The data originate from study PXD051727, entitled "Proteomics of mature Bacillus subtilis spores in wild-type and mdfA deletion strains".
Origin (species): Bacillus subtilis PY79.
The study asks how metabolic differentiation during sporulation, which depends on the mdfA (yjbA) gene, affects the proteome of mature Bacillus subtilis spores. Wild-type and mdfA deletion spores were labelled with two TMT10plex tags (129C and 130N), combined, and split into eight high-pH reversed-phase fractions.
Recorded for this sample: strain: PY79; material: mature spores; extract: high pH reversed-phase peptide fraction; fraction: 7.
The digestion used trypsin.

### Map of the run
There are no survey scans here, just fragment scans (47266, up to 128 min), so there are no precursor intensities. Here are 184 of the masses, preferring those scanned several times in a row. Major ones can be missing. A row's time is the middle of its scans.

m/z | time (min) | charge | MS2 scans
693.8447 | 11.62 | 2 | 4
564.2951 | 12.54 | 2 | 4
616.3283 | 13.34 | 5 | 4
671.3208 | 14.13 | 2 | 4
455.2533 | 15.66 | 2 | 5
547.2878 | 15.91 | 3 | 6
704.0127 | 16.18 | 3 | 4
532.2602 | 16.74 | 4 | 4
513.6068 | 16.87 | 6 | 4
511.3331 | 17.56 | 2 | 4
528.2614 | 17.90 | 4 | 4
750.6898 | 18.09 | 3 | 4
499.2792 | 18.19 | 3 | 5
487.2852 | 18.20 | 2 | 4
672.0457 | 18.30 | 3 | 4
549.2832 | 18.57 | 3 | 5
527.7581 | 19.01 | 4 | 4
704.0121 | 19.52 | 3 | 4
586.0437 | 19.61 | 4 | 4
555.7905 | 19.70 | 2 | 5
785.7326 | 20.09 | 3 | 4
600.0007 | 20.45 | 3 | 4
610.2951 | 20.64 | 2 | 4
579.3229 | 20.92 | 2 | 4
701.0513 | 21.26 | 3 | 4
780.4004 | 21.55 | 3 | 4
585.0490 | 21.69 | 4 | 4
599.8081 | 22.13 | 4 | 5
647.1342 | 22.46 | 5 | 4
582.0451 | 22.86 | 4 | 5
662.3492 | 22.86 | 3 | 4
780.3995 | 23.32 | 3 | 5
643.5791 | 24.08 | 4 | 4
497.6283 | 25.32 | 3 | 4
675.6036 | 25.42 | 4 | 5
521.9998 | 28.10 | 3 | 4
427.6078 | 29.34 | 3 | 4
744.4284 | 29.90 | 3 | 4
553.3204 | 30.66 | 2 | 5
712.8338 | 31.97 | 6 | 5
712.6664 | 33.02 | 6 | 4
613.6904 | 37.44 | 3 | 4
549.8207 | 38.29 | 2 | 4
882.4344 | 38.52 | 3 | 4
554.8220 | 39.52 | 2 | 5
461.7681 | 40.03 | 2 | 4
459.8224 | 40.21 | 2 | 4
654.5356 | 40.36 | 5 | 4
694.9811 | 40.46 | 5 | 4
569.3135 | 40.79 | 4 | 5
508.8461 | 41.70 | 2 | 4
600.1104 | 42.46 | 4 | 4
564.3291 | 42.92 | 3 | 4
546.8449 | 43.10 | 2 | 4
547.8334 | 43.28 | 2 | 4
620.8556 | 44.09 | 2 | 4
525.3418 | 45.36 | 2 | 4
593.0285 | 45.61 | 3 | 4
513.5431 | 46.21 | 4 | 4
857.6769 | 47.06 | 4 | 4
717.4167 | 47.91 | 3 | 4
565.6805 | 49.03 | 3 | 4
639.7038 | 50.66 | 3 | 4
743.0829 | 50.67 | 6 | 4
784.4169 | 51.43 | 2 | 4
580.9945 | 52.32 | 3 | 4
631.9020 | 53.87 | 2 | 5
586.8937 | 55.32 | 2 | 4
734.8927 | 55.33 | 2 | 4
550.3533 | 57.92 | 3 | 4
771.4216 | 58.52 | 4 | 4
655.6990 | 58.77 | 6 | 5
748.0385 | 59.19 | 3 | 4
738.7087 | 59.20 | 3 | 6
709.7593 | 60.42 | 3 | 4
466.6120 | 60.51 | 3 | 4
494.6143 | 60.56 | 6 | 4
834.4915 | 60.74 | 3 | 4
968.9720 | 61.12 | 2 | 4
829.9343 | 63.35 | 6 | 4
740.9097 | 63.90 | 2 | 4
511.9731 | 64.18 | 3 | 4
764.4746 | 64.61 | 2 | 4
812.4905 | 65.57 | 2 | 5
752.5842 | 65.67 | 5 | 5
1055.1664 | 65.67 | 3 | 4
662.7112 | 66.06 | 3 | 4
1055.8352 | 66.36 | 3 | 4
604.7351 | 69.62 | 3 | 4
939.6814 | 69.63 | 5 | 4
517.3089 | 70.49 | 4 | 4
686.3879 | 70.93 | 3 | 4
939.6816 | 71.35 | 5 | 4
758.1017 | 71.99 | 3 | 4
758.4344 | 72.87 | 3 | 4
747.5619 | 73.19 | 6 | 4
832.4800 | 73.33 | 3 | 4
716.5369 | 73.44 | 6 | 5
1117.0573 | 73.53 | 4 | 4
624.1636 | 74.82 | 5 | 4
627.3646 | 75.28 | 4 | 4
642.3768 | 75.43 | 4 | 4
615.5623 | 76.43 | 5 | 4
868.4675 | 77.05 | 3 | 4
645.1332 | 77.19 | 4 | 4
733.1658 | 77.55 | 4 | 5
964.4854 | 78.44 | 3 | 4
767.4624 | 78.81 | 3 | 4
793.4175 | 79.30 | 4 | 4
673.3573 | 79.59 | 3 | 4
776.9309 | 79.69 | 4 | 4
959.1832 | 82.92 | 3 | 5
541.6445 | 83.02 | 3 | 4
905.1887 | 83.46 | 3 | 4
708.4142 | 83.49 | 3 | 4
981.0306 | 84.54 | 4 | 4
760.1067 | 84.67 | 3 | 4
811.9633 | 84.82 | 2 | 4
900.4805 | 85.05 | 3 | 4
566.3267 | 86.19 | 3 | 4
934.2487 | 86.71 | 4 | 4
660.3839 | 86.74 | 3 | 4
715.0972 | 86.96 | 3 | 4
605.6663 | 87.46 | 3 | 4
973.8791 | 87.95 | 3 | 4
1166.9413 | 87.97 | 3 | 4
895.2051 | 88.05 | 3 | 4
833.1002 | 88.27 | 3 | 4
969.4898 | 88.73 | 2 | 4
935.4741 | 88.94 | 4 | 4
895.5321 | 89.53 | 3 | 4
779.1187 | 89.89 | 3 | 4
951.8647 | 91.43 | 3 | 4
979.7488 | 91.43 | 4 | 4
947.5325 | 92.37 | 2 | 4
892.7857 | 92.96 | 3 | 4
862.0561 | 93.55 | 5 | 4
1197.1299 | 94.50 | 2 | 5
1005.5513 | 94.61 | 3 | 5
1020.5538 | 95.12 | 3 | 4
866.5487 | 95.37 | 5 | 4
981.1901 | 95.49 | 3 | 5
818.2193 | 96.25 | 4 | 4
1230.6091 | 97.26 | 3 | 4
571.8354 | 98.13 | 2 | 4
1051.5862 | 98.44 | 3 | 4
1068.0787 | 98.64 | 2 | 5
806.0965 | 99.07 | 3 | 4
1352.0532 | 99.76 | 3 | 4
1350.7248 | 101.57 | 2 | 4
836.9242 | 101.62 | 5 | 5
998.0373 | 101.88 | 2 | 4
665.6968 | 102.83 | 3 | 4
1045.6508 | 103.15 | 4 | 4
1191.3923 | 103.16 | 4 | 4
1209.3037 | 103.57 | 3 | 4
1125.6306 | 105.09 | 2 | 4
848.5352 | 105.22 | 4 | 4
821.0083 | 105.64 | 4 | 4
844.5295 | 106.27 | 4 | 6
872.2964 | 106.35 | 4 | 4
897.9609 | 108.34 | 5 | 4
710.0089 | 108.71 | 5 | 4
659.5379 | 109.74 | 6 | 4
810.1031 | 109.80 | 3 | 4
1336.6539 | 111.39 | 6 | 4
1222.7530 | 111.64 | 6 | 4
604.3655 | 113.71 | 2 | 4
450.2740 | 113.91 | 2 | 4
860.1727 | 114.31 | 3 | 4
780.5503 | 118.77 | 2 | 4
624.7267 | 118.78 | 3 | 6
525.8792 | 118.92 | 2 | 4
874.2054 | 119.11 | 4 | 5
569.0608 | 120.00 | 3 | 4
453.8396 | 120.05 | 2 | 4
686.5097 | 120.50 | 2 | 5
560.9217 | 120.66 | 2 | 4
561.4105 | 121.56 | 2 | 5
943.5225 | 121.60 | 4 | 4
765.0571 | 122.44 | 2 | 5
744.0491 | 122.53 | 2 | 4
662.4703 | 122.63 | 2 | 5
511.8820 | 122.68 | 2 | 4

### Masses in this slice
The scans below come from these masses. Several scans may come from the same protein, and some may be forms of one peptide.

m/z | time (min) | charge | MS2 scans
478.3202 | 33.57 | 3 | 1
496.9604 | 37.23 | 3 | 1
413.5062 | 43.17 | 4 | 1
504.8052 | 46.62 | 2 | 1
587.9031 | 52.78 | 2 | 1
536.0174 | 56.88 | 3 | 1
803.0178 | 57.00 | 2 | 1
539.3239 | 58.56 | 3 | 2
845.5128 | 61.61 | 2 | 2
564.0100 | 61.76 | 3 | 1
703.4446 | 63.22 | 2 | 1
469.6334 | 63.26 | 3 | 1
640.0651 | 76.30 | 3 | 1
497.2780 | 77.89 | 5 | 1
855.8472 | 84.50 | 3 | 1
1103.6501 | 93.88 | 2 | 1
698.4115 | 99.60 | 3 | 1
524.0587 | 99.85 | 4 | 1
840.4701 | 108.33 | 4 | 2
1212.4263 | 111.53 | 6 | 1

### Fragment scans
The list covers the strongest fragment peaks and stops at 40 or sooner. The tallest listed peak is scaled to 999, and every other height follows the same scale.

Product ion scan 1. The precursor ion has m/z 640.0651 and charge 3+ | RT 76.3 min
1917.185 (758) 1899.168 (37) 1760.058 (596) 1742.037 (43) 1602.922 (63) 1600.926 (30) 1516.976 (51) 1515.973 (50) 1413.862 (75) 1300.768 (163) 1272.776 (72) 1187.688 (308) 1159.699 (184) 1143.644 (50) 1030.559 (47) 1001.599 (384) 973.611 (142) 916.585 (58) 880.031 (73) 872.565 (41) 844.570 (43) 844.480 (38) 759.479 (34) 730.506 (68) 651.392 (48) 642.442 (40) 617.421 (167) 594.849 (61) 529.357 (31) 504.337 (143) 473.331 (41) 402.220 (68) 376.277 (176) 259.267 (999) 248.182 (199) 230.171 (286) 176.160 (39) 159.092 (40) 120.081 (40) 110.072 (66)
Call: [TMT6plex]-GDK[TMT6plex]LEWIIQK[TMT6plex] picked at isotope +1
Est. probability: 0.99
Other possibilities: none
Source protein: Ribosomal RNA small subunit methyltransferase E (rsmE, P54461)
Marked peaks:
* 159.092 = immonium W
* 230.171 = intact tag
* 376.277 = y1
* 402.220 = b2
* 504.337 = y2
* 617.421 = y3
* 730.506 = y4
* 759.479 = b3
* 844.570 = a4
* 872.565 = b4
* 916.585 = y5
* 973.611 = a5
* 1001.599 = b5
* 1159.699 = a6
* 1187.688 = b6
* 1272.776 = a7
* 1300.768 = b7
* 1413.862 = b8
* 1515.973 = y8
* 1516.976 = y8 M+1
* 1917.185 = precursor

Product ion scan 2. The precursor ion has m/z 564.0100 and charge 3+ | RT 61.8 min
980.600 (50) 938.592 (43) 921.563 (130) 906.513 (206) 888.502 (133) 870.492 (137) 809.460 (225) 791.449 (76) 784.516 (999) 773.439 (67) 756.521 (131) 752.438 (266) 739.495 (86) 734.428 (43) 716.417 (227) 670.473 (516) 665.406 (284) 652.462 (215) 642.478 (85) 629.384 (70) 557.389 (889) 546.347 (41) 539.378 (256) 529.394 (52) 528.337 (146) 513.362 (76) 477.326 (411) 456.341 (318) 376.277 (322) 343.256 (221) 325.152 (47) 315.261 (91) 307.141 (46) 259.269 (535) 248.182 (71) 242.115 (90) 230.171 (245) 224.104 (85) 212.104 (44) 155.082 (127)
Call: [TMT6plex]-ILTINPGSTSTK[TMT6plex]
Est. probability: 0.99
Other possibilities: none
Source protein: Probable butyrate kinase (buk, P54532)
Marked peaks:
* 155.082 = internal PG
* 212.104 = internal NP
* 224.104 = internal PGS-H2O
* 230.171 = intact tag
* 242.115 = internal PGS
* 315.261 = a1
* 343.256 = b1
* 376.277 = y1
* 456.341 = b2
* 477.326 = y2
* 529.394 = a3
* 539.378 = b3-H2O
* 546.347 = y3-H2O
* 557.389 = b3
* 642.478 = a4
* 652.462 = b4-H2O
* 665.406 = y4
* 670.473 = b4
* 734.428 = y5-H2O
* 752.438 = y5
* 756.521 = a5
* 784.516 = b5
* 791.449 = y6-H2O
* 809.460 = y6
* 888.502 = y7-H2O
* 906.513 = y7
* 921.563 = b7-NH3
* 938.592 = b7

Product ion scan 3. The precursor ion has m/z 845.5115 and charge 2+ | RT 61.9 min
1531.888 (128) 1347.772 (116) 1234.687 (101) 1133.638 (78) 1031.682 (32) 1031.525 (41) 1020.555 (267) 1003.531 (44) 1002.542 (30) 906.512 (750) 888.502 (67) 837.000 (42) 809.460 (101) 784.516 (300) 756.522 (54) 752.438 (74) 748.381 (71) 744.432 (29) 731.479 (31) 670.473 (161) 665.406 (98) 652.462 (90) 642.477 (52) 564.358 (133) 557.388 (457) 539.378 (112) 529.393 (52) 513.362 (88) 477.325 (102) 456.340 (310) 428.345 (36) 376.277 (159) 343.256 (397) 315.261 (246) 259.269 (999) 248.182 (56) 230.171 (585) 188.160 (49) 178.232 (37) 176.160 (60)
The same neutral mass as scan 2, at another charge and at about the same time. The peaks in common include that scan's b4, b5, y1, y2, y4, y5, y6 and y7.
Call: [TMT6plex]-ILTINPGSTSTK[TMT6plex]
Est. probability: 0.99
Other possibilities: none
Source protein: Probable butyrate kinase (buk, P54532)
Marked peaks:
* 230.171 = intact tag
* 315.261 = a1
* 343.256 = b1
* 376.277 = y1
* 428.345 = a2
* 456.340 = b2
* 477.325 = y2
* 529.393 = a3
* 539.378 = b3-H2O
* 557.388 = b3
* 564.358 = y3
* 642.477 = a4
* 652.462 = b4-H2O
* 665.406 = y4
* 670.473 = b4
* 752.438 = y5
* 756.522 = a5
* 784.516 = b5
* 809.460 = y6
* 837.000 = precursor-NH3++
* 888.502 = y7-H2O
* 906.512 = y7
* 1002.542 = y8-H2O
* 1003.531 = y8-NH3
* 1020.555 = y8
* 1133.638 = y9
* 1234.687 = y10
* 1347.772 = y11

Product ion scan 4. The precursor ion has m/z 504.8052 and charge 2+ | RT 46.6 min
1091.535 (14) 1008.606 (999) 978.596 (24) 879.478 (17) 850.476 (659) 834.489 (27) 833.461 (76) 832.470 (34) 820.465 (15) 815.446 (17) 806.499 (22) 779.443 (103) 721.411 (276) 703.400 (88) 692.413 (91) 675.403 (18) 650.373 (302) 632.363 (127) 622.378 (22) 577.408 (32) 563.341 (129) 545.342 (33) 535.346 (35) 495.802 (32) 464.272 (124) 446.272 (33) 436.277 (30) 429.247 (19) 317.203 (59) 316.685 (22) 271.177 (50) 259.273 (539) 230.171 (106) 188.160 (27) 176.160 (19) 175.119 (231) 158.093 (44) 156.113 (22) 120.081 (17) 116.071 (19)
Call: [TMT6plex]-SFVSAIR
Est. probability: 0.99
Other possibilities: none
Source protein: Probable butyrate kinase (buk, P54532)
Marked peaks:
* 120.081 = immonium F
* 158.093 = y1-NH3
* 175.119 = y1
* 230.171 = intact tag
* 271.177 = y2-NH3
* 317.203 = b1
* 429.247 = y4-NH3
* 436.277 = a2
* 446.272 = y4
* 464.272 = b2
* 495.802 = precursor-H2O++
* 535.346 = a3
* 545.342 = y5
* 563.341 = b3
* 622.378 = a4
* 632.363 = b4-H2O
* 650.373 = b4
* 692.413 = y6
* 703.400 = b5-H2O
* 721.411 = b5
* 806.499 = a6
* 834.489 = b6
* 1008.606 = precursor

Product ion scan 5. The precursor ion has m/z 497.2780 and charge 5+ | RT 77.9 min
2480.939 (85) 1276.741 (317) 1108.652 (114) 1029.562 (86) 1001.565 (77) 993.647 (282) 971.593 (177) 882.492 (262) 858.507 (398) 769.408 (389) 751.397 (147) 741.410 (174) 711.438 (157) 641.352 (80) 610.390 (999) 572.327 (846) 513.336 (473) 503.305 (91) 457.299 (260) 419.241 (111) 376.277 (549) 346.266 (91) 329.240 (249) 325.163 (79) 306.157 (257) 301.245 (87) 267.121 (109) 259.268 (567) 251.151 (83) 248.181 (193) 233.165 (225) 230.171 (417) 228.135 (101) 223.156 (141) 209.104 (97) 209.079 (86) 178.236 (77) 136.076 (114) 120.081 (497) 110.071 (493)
Call: [TMT6plex]-VQDM[Oxidation]GGLFIPAHIFTPHK[TMT6plex]
Est. probability: 0.99
Other possibilities: none
Source protein: Uncharacterized protein YqxK (yqxK, P38423)
Marked peaks:
* 110.071 = immonium H
* 120.081 = immonium F
* 209.104 = internal AH
* 223.156 = internal HI-CO
* 228.135 = internal GGL
* 230.171 = intact tag
* 251.151 = internal HI
* 301.245 = a1
* 306.157 = internal PAH
* 329.240 = b1
* 376.277 = y1
* 419.241 = internal IPAH
* 457.299 = b2
* 513.336 = y2
* 572.327 = b3
* 610.390 = y3
* 711.438 = y4
* 769.408 = b6-CH4SO
* 858.507 = y5
* 882.492 = b7-CH4SO
* 971.593 = y6
* 1029.562 = b8-CH4SO
* 1108.652 = y7
* 1276.741 = y9

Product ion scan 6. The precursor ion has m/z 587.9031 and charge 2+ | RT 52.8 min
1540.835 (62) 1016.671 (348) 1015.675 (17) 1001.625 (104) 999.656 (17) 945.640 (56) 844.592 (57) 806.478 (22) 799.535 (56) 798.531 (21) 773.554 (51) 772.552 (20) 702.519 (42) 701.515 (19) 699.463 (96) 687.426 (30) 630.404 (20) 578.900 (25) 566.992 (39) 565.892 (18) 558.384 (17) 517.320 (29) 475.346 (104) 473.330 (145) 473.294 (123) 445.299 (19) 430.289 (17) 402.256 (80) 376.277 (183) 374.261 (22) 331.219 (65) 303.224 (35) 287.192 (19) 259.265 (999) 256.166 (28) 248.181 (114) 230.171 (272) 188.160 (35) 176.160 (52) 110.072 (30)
Call: [TMT6plex]-TAALIVK[TMT6plex] picked at isotope +1
Est. probability: 0.98
Other possibilities: none
Source protein: Uncharacterized protein YqxK (yqxK, P38423)
Marked peaks:
* 230.171 = intact tag
* 256.166 = internal AAL
* 303.224 = a1
* 331.219 = b1
* 374.261 = a2
* 376.277 = y1
* 402.256 = b2
* 445.299 = a3
* 473.294 = b3
* 475.346 = y2
* 699.463 = b5
* 701.515 = y4
* 702.519 = y4 M+1
* 772.552 = y5
* 773.554 = y5 M+1
* 798.531 = b6
* 799.535 = b6 M+1

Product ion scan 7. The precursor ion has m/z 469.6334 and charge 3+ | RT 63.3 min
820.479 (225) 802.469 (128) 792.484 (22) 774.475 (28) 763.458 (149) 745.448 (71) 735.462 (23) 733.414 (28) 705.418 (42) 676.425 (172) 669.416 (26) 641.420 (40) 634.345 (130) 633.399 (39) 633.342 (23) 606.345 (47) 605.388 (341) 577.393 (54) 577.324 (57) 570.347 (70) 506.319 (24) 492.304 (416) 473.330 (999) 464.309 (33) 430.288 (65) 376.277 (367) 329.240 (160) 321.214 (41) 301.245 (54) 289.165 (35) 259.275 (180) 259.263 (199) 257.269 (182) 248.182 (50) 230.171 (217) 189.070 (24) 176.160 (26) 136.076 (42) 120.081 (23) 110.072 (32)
Call: [TMT6plex]-VYIASGLPK[TMT6plex] picked at isotope +1
Est. probability: 0.99
Other possibilities: none
Source protein: Ribosomal RNA small subunit methyltransferase E (rsmE, P54461)
Marked peaks:
* 136.076 = immonium Y
* 230.171 = intact tag
* 301.245 = a1
* 329.240 = b1
* 376.277 = y1
* 464.309 = a2
* 473.330 = y2
* 492.304 = b2
* 577.393 = a3
* 605.388 = b3
* 676.425 = b4
* 735.462 = a5
* 745.448 = b5-H2O
* 763.458 = b5
* 792.484 = a6
* 802.469 = b6-H2O
* 820.479 = b6

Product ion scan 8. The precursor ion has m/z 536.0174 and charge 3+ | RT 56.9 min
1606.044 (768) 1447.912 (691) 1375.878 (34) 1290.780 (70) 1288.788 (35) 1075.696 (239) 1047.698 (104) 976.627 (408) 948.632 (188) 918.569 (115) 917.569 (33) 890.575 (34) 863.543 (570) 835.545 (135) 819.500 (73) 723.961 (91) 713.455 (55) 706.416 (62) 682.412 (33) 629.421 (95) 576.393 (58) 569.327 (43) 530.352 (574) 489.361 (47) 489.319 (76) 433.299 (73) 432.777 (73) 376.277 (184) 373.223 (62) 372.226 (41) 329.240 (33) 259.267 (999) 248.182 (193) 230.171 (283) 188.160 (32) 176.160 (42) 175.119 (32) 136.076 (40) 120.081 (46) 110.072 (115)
Call: [TMT6plex]-FK[TMT6plex]EIVPGK[TMT6plex] picked at isotope +1
Est. probability: 0.99
Other possibilities: none
Source protein: UPF0223 protein YktA (yktA, Q45497)
Marked peaks:
* 120.081 = immonium F
* 230.171 = intact tag
* 376.277 = y1
* 433.299 = y2
* 530.352 = y3
* 629.421 = y4
* 835.545 = a3
* 863.543 = b3
* 948.632 = a4
* 976.627 = b4
* 1047.698 = a5
* 1075.696 = b5

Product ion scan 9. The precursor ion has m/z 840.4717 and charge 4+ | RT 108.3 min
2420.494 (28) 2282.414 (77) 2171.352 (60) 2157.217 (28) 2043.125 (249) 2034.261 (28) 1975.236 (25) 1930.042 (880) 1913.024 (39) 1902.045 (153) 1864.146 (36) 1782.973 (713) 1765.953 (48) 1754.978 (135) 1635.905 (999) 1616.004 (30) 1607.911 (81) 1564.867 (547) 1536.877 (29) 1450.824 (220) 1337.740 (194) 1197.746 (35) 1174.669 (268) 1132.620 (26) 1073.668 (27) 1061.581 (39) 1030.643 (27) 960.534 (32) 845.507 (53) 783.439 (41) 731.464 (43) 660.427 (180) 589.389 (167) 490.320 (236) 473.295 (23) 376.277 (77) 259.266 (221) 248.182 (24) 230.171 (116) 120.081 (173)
Call: [TMT6plex]-TIEK[TMT6plex]EDYLNAFFIIAATDNAAVNK[TMT6plex]
Est. probability: 0.99
Other possibilities: none
Source protein: Precorrin-2 dehydrogenase (sirC, O34813)
Marked peaks:
* 120.081 = immonium F
* 230.171 = intact tag
* 376.277 = y1
* 473.295 = y2-NH3
* 490.320 = y2
* 589.389 = y3
* 660.427 = y4
* 731.464 = y5
* 845.507 = y6
* 960.534 = y7
* 1061.581 = y8
* 1132.620 = y9
* 1174.669 = b6
* 1337.740 = b7
* 1450.824 = b8
* 1536.877 = a9
* 1564.867 = b9
* 1607.911 = a10
* 1635.905 = b10
* 1754.978 = a11
* 1765.953 = b11-NH3
* 1782.973 = b11
* 1902.045 = a12
* 1913.024 = b12-NH3
* 1930.042 = b12
* 2043.125 = b13

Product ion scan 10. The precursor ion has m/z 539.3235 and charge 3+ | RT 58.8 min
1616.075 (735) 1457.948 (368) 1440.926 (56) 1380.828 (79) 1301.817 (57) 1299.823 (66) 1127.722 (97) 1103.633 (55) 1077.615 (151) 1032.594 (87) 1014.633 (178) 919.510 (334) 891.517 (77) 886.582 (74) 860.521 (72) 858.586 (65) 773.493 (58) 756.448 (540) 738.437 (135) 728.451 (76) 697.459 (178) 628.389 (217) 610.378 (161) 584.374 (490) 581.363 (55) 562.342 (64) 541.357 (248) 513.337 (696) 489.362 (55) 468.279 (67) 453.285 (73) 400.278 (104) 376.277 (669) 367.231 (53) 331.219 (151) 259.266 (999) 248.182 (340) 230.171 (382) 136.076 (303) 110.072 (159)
Call: [TMT6plex]-TPLSQYLAHK[TMT6plex]
Est. probability: 0.99
Other possibilities: none
Source protein: Putative pyruvate, phosphate dikinase regulatory protein (yqfL, P54470)
Marked peaks:
* 110.072 = immonium H
* 136.076 = immonium Y
* 230.171 = intact tag
* 331.219 = b1
* 376.277 = y1
* 400.278 = a2
* 513.337 = y2
* 541.357 = b3
* 584.374 = y3
* 610.378 = b4-H2O
* 628.389 = b4
* 697.459 = y4
* 728.451 = a5
* 738.437 = b5-H2O
* 756.448 = b5
* 860.521 = y5
* 891.517 = a6
* 919.510 = b6
* 1032.594 = b7
* 1103.633 = b8
Probably mixed in: [TMT6plex]-DK[TMT6plex]ALQLIK[TMT6plex]/3 at m/z 539.36, with y2 489.362, b3 773.493, b4 886.582, b5 1014.633, b6 1127.722

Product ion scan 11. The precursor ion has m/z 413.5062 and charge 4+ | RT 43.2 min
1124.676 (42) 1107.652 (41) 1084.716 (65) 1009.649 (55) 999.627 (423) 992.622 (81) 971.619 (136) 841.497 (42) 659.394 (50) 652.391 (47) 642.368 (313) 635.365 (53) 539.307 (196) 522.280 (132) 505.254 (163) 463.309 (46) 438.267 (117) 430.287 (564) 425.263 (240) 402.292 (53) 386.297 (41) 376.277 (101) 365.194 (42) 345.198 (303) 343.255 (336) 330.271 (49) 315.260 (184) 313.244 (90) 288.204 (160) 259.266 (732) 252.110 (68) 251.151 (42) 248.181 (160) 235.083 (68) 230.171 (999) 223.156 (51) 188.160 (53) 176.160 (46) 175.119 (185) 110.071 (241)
Call: [TMT6plex]-ISPDK[TMT6plex]LNHIR
Est. probability: 0.99
Other possibilities: none
Source protein: Putative pyruvate, phosphate dikinase regulatory protein (yqfL, P54470)
Marked peaks:
* 110.071 = immonium H
* 175.119 = y1
* 223.156 = internal HI-CO
* 230.171 = intact tag
* 251.151 = internal HI
* 252.110 = internal NH
* 288.204 = y2
* 315.260 = a1
* 343.255 = b1
* 365.194 = internal LNH
* 402.292 = a2
* 425.263 = y3
* 430.287 = b2
* 522.280 = y4-NH3
* 539.307 = y4
* 635.365 = y5-NH3
* 642.368 = b4
* 652.391 = y5
* 992.622 = y6-NH3
* 999.627 = b5
* 1009.649 = y6
* 1107.652 = y7-NH3
* 1124.676 = y7

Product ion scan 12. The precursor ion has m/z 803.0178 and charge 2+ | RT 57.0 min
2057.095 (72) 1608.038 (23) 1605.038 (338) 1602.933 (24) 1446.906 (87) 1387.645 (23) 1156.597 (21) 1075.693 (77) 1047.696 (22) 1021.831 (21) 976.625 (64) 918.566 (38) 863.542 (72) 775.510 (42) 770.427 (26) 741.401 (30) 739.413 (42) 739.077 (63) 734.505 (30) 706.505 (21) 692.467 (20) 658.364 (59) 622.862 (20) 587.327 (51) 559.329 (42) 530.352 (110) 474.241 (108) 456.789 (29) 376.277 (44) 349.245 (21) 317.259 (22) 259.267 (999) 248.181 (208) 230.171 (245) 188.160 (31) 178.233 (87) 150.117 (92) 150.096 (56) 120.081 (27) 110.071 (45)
Call: [TMT6plex]-FK[TMT6plex]EIVPGK[TMT6plex]
Est. probability: 0.75
Other possibilities: none
Source protein: UPF0223 protein YktA (yktA, Q45497), if the peptide is right
Marked peaks:
* 120.081 = immonium F
* 230.171 = intact tag
* 349.245 = a1
* 376.277 = y1
* 530.352 = y3
* 706.505 = a2
* 734.505 = b2
* 863.542 = b3
* 976.625 = b4
* 1047.696 = a5
* 1075.693 = b5
* 1605.038 = precursor

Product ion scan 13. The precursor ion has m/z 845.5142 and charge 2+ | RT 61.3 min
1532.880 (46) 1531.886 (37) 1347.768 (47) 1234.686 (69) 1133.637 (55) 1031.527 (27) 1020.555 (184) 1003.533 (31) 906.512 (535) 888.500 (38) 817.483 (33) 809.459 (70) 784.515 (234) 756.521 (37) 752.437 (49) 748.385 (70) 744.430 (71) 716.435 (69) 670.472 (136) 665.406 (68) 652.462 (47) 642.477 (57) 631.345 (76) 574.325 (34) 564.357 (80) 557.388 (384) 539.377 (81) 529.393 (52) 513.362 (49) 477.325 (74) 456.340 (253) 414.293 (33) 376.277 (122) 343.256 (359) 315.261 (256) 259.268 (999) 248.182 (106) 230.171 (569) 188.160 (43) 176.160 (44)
Same precursor as scan 3. The peaks in common include scan 3's y4, y5, y6, y7, y8, y9, y10 and y11.
Call: [TMT6plex]-ILTINPGSTSTK[TMT6plex]
Est. probability: 0.99
Other possibilities: none
Source protein: Probable butyrate kinase (buk, P54532)
Marked peaks:
* 230.171 = intact tag
* 315.261 = a1
* 343.256 = b1
* 376.277 = y1
* 456.340 = b2
* 477.325 = y2
* 529.393 = a3
* 539.377 = b3-H2O
* 557.388 = b3
* 564.357 = y3
* 642.477 = a4
* 652.462 = b4-H2O
* 665.406 = y4
* 670.472 = b4
* 752.437 = y5
* 756.521 = a5
* 784.515 = b5
* 809.459 = y6
* 888.500 = y7-H2O
* 906.512 = y7
* 1003.533 = y8-NH3
* 1020.555 = y8
* 1133.637 = y9
* 1234.686 = y10
* 1347.768 = y11

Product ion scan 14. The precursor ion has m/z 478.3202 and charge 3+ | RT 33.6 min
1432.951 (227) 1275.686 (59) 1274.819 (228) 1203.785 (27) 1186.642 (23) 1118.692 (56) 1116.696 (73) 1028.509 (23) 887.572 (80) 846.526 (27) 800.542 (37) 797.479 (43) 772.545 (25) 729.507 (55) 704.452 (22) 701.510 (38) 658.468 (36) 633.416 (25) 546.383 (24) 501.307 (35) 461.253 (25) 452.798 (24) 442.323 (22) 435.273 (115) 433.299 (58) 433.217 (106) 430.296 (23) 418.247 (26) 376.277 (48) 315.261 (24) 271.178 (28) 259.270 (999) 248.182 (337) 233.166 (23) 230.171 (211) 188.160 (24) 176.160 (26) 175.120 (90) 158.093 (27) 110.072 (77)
Call: [TMT6plex]-K[TMT6plex]AAASLGK[TMT6plex]
Est. probability: 0.90
Other possibilities: none
Source protein: Probable butyrate kinase (buk, P54532)
Marked peaks:
* 230.171 = intact tag
* 376.277 = y1
* 433.299 = y2
* 546.383 = y3
* 633.416 = y4
* 658.468 = b2
* 701.510 = a3
* 704.452 = y5
* 729.507 = b3
* 772.545 = a4
* 800.542 = b4
* 846.526 = y7
* 887.572 = b5
* 1432.951 = precursor

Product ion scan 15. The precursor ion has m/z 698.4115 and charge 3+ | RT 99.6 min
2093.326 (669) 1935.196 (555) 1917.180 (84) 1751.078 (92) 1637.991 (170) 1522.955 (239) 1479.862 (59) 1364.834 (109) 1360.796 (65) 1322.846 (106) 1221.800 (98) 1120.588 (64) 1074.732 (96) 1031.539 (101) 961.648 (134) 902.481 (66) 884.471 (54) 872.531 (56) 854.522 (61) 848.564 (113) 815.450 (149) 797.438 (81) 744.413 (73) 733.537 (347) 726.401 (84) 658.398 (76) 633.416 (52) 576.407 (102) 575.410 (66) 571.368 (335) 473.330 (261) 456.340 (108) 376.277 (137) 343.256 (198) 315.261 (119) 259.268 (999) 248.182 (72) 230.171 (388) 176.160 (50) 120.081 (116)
Call: [TMT6plex]-QGEISAFSAIVSSLPK[TMT6plex] picked at isotope +1
Est. probability: 0.80
Other possibilities: [TMT6plex]-QGEISASFAIVSSLPK[TMT6plex] picked at isotope +1 (confidence 0.05)
The peaks leave doubt about the order of one residue pair.
Source protein: Ribosomal RNA small subunit methyltransferase E (rsmE, P54461), if the peptide is right
Marked peaks for the leading candidate:
* 120.081 = immonium F
* 230.171 = intact tag
* 376.277 = y1
* 473.330 = y2
* 726.401 = b5-H2O
* 744.413 = b5
* 797.438 = b6-H2O
* 815.450 = b6
* 1031.539 = b8-H2O
* 1120.588 = b9

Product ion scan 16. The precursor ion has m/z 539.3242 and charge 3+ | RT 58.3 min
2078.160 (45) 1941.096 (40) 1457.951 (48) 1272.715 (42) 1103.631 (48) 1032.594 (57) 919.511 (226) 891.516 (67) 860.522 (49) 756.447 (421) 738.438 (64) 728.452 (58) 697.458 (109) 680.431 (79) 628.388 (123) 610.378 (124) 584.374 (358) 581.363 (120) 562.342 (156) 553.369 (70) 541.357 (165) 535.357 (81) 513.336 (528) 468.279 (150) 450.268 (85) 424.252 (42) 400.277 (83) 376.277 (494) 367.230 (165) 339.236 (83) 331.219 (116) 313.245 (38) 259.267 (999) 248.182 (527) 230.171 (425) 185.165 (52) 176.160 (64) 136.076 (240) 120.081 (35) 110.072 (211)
The same precursor as scan 10. Recurring here: that scan's b6, b7, b8, y1, y2, y3, y4 and y5.
Call: [TMT6plex]-TPLSQYLAHK[TMT6plex]
Est. probability: 0.99
Other possibilities: none
Source protein: Putative pyruvate, phosphate dikinase regulatory protein (yqfL, P54470)
Marked peaks:
* 110.072 = immonium H
* 136.076 = immonium Y
* 230.171 = intact tag
* 331.219 = b1
* 376.277 = y1
* 400.277 = a2
* 513.336 = y2
* 541.357 = b3
* 584.374 = y3
* 610.378 = b4-H2O
* 628.388 = b4
* 680.431 = y4-NH3
* 697.458 = y4
* 728.452 = a5
* 738.438 = b5-H2O
* 756.447 = b5
* 860.522 = y5
* 891.516 = a6
* 919.511 = b6
* 1032.594 = b7
* 1103.631 = b8

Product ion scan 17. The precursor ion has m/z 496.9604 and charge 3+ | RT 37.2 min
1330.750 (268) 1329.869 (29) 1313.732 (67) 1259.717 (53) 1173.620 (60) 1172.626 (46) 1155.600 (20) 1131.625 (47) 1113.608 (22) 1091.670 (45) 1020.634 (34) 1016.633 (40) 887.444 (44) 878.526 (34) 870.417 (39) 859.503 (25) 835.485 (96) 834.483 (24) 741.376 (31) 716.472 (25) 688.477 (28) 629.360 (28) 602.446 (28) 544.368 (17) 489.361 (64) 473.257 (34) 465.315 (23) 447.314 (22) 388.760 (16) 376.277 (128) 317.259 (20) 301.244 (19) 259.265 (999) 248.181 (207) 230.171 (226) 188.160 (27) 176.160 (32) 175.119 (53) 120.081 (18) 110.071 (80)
Call: [TMT6plex]-GADREELLK[TMT6plex]
Est. probability: 0.90
Other possibilities: none
Source protein: UPF0223 protein YktA (yktA, Q45497)
Marked peaks:
* 230.171 = intact tag
* 376.277 = y1
* 473.257 = b3
* 489.361 = y2
* 602.446 = y3
* 629.360 = b4
* 741.376 = b5-NH3
* 870.417 = b6-NH3
* 887.444 = b6
* 1016.633 = y6
* 1113.608 = b8

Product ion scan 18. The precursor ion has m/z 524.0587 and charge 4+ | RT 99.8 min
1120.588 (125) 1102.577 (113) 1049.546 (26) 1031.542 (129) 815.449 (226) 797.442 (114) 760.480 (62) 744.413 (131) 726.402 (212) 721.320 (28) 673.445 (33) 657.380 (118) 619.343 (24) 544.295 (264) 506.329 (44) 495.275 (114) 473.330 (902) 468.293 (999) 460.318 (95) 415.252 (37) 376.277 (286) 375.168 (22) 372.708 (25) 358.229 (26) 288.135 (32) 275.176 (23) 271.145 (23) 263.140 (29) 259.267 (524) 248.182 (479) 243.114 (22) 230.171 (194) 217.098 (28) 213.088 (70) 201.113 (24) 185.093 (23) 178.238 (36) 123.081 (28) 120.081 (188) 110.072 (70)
Call: [TMT6plex]-QGEISAFSAIVSSLPK[TMT6plex] picked at isotope +1
Est. probability: 0.99
Other possibilities: none
Source protein: Ribosomal RNA small subunit methyltransferase E (rsmE, P54461)
Marked peaks:
* 120.081 = immonium F
* 230.171 = intact tag
* 358.229 = b1
* 376.277 = y1
* 415.252 = b2
* 473.330 = y2
* 544.295 = b3
* 657.380 = b4
* 673.445 = y4
* 726.402 = b5-H2O
* 744.413 = b5
* 760.480 = y5
* 797.442 = b6-H2O
* 815.449 = b6
* 1031.542 = b8-H2O
* 1049.546 = b8
* 1102.577 = b9-H2O
* 1120.588 = b9

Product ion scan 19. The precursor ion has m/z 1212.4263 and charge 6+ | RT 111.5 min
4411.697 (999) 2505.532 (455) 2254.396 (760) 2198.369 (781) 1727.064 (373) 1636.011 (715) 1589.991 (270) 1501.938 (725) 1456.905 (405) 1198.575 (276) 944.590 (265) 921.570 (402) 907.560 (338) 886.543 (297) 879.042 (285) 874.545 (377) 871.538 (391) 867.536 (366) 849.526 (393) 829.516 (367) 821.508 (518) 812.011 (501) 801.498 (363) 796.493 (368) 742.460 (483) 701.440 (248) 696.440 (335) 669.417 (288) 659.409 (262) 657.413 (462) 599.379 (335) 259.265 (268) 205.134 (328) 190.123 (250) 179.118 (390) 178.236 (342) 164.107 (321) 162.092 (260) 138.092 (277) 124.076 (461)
Call: no peptide assigned

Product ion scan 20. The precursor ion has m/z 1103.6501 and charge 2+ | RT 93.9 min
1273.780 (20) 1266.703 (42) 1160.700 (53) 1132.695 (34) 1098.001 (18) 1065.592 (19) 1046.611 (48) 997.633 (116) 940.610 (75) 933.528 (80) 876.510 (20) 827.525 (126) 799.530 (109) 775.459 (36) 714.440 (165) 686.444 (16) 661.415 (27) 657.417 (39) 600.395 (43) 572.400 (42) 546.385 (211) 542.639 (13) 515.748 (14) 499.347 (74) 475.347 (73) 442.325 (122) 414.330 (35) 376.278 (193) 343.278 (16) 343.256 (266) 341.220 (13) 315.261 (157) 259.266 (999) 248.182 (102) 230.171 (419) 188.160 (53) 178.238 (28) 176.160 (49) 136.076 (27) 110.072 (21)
Call: [TMT6plex]-LVGTGGLLGYLGTNDAVK[TMT6plex]
Est. probability: 0.99
Other possibilities: none
Source protein: Probable butyrate kinase (buk, P54532)
Marked peaks:
* 136.076 = immonium Y
* 230.171 = intact tag
* 315.261 = a1
* 341.220 = internal GGLL
* 343.256 = b1
* 376.278 = y1
* 414.330 = a2
* 442.325 = b2
* 475.347 = y2
* 499.347 = b3
* 546.385 = y3
* 572.400 = a4
* 600.395 = b4
* 657.417 = b5
* 661.415 = y4
* 686.444 = a6
* 714.440 = b6
* 775.459 = y5
* 799.530 = a7
* 827.525 = b7
* 876.510 = y6
* 933.528 = y7
* 940.610 = b8
* 997.633 = b9
* 1046.611 = y8
* 1132.695 = a10
* 1160.700 = b10
* 1266.703 = y10
* 1273.780 = b11

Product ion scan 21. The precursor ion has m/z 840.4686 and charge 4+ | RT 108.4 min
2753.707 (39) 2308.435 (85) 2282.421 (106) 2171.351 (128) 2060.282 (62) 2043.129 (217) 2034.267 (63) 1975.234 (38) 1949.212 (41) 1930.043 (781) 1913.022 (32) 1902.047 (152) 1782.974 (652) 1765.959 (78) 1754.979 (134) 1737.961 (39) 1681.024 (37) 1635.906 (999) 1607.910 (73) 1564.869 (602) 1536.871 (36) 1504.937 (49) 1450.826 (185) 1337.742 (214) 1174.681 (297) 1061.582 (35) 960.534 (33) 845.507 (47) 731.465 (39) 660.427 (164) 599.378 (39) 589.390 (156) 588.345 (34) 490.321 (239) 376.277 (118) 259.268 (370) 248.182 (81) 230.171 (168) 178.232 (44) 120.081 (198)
The same precursor as scan 9 and at about the same time. The peaks in common include scan 9's y1, y2, y3, y4, y5, y6, y7 and y8.
Call: [TMT6plex]-TIEK[TMT6plex]EDYLNAFFIIAATDNAAVNK[TMT6plex]
Est. probability: 0.99
Other possibilities: none
Source protein: Precorrin-2 dehydrogenase (sirC, O34813)
Marked peaks:
* 120.081 = immonium F
* 230.171 = intact tag
* 376.277 = y1
* 490.321 = y2
* 589.390 = y3
* 660.427 = y4
* 731.465 = y5
* 845.507 = y6
* 960.534 = y7
* 1061.582 = y8
* 1174.681 = b6
* 1337.742 = b7
* 1450.826 = b8
* 1536.871 = a9
* 1564.869 = b9
* 1607.910 = a10
* 1635.906 = b10
* 1754.979 = a11
* 1765.959 = b11-NH3
* 1782.974 = b11
* 1902.047 = a12
* 1913.022 = b12-NH3
* 1930.043 = b12
* 2043.129 = b13

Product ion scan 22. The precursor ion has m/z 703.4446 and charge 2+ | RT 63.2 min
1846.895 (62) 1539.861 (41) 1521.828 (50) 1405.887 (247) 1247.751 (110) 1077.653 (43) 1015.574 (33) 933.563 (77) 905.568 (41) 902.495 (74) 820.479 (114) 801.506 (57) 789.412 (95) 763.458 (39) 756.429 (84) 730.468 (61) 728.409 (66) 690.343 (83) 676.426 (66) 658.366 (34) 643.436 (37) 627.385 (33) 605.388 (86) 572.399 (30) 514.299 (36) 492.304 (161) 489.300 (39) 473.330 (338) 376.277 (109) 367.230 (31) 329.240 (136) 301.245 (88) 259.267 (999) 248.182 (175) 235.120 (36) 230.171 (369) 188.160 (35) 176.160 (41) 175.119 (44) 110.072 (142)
Call: [TMT6plex]-VYIASGLPK[TMT6plex]
Est. probability: 0.99
Other possibilities: none
Source protein: Ribosomal RNA small subunit methyltransferase E (rsmE, P54461)
Marked peaks:
* 230.171 = intact tag
* 301.245 = a1
* 329.240 = b1
* 376.277 = y1
* 473.330 = y2
* 492.304 = b2
* 605.388 = b3
* 643.436 = y4
* 676.426 = b4
* 730.468 = y5
* 763.458 = b5
* 801.506 = y6
* 820.479 = b6
* 905.568 = a7
* 933.563 = b7
* 1077.653 = y8
* 1405.887 = precursor

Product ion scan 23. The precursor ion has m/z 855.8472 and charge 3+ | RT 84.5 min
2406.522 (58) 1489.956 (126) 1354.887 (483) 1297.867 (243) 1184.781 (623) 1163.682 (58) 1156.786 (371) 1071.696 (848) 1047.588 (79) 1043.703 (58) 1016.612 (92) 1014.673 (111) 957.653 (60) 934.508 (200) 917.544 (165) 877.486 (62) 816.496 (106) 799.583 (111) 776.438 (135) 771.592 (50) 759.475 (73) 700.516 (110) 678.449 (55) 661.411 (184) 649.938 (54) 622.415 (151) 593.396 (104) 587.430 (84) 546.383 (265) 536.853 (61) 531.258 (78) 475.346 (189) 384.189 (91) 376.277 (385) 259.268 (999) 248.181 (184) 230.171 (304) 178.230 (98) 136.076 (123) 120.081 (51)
Call: [TMT6plex]-K[TMT6plex]LVGTGGLLGYLGTN[Deamidated]DAVK[TMT6plex] picked at isotope +1
Est. probability: 0.90
Other possibilities: none
Source protein: Probable butyrate kinase (buk, P54532)
Marked peaks:
* 136.076 = immonium Y
* 230.171 = intact tag
* 376.277 = y1
* 475.346 = y2
* 546.383 = y3
* 587.430 = b1
* 661.411 = y4
* 700.516 = b2
* 759.475 = b11++
* 771.592 = a3
* 776.438 = y5
* 799.583 = b3
* 877.486 = y6
* 934.508 = y7
* 957.653 = b5
* 1014.673 = b6
* 1043.703 = a7
* 1047.588 = y8
* 1071.696 = b7
* 1156.786 = a8
* 1184.781 = b8
* 1297.867 = b9
* 1354.887 = b10

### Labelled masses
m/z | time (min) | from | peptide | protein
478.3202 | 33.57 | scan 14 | [TMT6plex]-K[TMT6plex]AAASLGK[TMT6plex] | buk
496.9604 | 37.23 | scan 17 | [TMT6plex]-GADREELLK[TMT6plex] | yktA
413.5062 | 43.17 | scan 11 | [TMT6plex]-ISPDK[TMT6plex]LNHIR | yqfL
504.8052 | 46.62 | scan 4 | [TMT6plex]-SFVSAIR | buk
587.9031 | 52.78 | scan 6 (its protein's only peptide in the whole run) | [TMT6plex]-TAALIVK[TMT6plex] picked at isotope +1 | yqxK (rests on one peptide)
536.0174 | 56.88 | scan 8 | [TMT6plex]-FK[TMT6plex]EIVPGK[TMT6plex] picked at isotope +1 | yktA
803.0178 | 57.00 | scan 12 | [TMT6plex]-FK[TMT6plex]EIVPGK[TMT6plex] (uncertain) | yktA, if the peptide is right
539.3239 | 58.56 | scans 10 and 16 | [TMT6plex]-TPLSQYLAHK[TMT6plex] | yqfL
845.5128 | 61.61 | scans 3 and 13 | [TMT6plex]-ILTINPGSTSTK[TMT6plex] | buk
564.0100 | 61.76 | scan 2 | [TMT6plex]-ILTINPGSTSTK[TMT6plex] | buk
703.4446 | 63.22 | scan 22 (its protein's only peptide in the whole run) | [TMT6plex]-VYIASGLPK[TMT6plex] | rsmE (rests on one peptide)
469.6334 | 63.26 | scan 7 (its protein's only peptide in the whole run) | [TMT6plex]-VYIASGLPK[TMT6plex] picked at isotope +1 | rsmE (rests on one peptide)
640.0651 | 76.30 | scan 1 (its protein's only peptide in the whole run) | [TMT6plex]-GDK[TMT6plex]LEWIIQK[TMT6plex] picked at isotope +1 | rsmE (rests on one peptide)
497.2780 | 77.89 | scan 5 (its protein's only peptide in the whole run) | [TMT6plex]-VQDM[Oxidation]GGLFIPAHIFTPHK[TMT6plex] | yqxK (rests on one peptide)
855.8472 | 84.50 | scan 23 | [TMT6plex]-K[TMT6plex]LVGTGGLLGYLGTN[Deamidated]DAVK[TMT6plex] picked at isotope +1 | buk
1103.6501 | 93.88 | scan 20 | [TMT6plex]-LVGTGGLLGYLGTNDAVK[TMT6plex] | buk
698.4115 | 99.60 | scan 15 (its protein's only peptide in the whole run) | [TMT6plex]-QGEISAFSAIVSSLPK[TMT6plex] picked at isotope +1 (uncertain) | rsmE, if the peptide is right (rests on one peptide)
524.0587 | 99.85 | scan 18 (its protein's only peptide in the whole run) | [TMT6plex]-QGEISAFSAIVSSLPK[TMT6plex] picked at isotope +1 | rsmE (rests on one peptide)
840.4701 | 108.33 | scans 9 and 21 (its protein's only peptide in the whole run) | [TMT6plex]-TIEK[TMT6plex]EDYLNAFFIIAATDNAAVNK[TMT6plex] | sirC (rests on one peptide)
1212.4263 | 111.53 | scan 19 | no label | -

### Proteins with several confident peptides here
- Scans 1, 7, 18 and 22: 3 peptides of Ribosomal RNA small subunit methyltransferase E (rsmE, P54461). These scans cover residues 81-99 and 180-195 of its 256 residues. Scan 15 may belong here too.
- Scans 2, 3, 4, 13, 14, 20 and 23: 5 peptides of Probable butyrate kinase (buk, P54532). These scans cover residues 10-21, 170-177, 246-264 and 316-322 of its 363 residues.
- Scans 5 and 6: 2 peptides of Uncharacterized protein YqxK (yqxK, P38423). These scans cover residues 146-163 and 360-366 of its 387 residues.
- Scans 8 and 17: 2 peptides of UPF0223 protein YktA (yktA, Q45497). These scans cover residues 33-41 and 46-53 of its 88 residues. Scan 12 may belong here too.
- Scans 10, 11 and 16: 2 peptides of Putative pyruvate, phosphate dikinase regulatory protein (yqfL, P54470). These scans cover residues 158-167 and 199-208 of its 270 residues.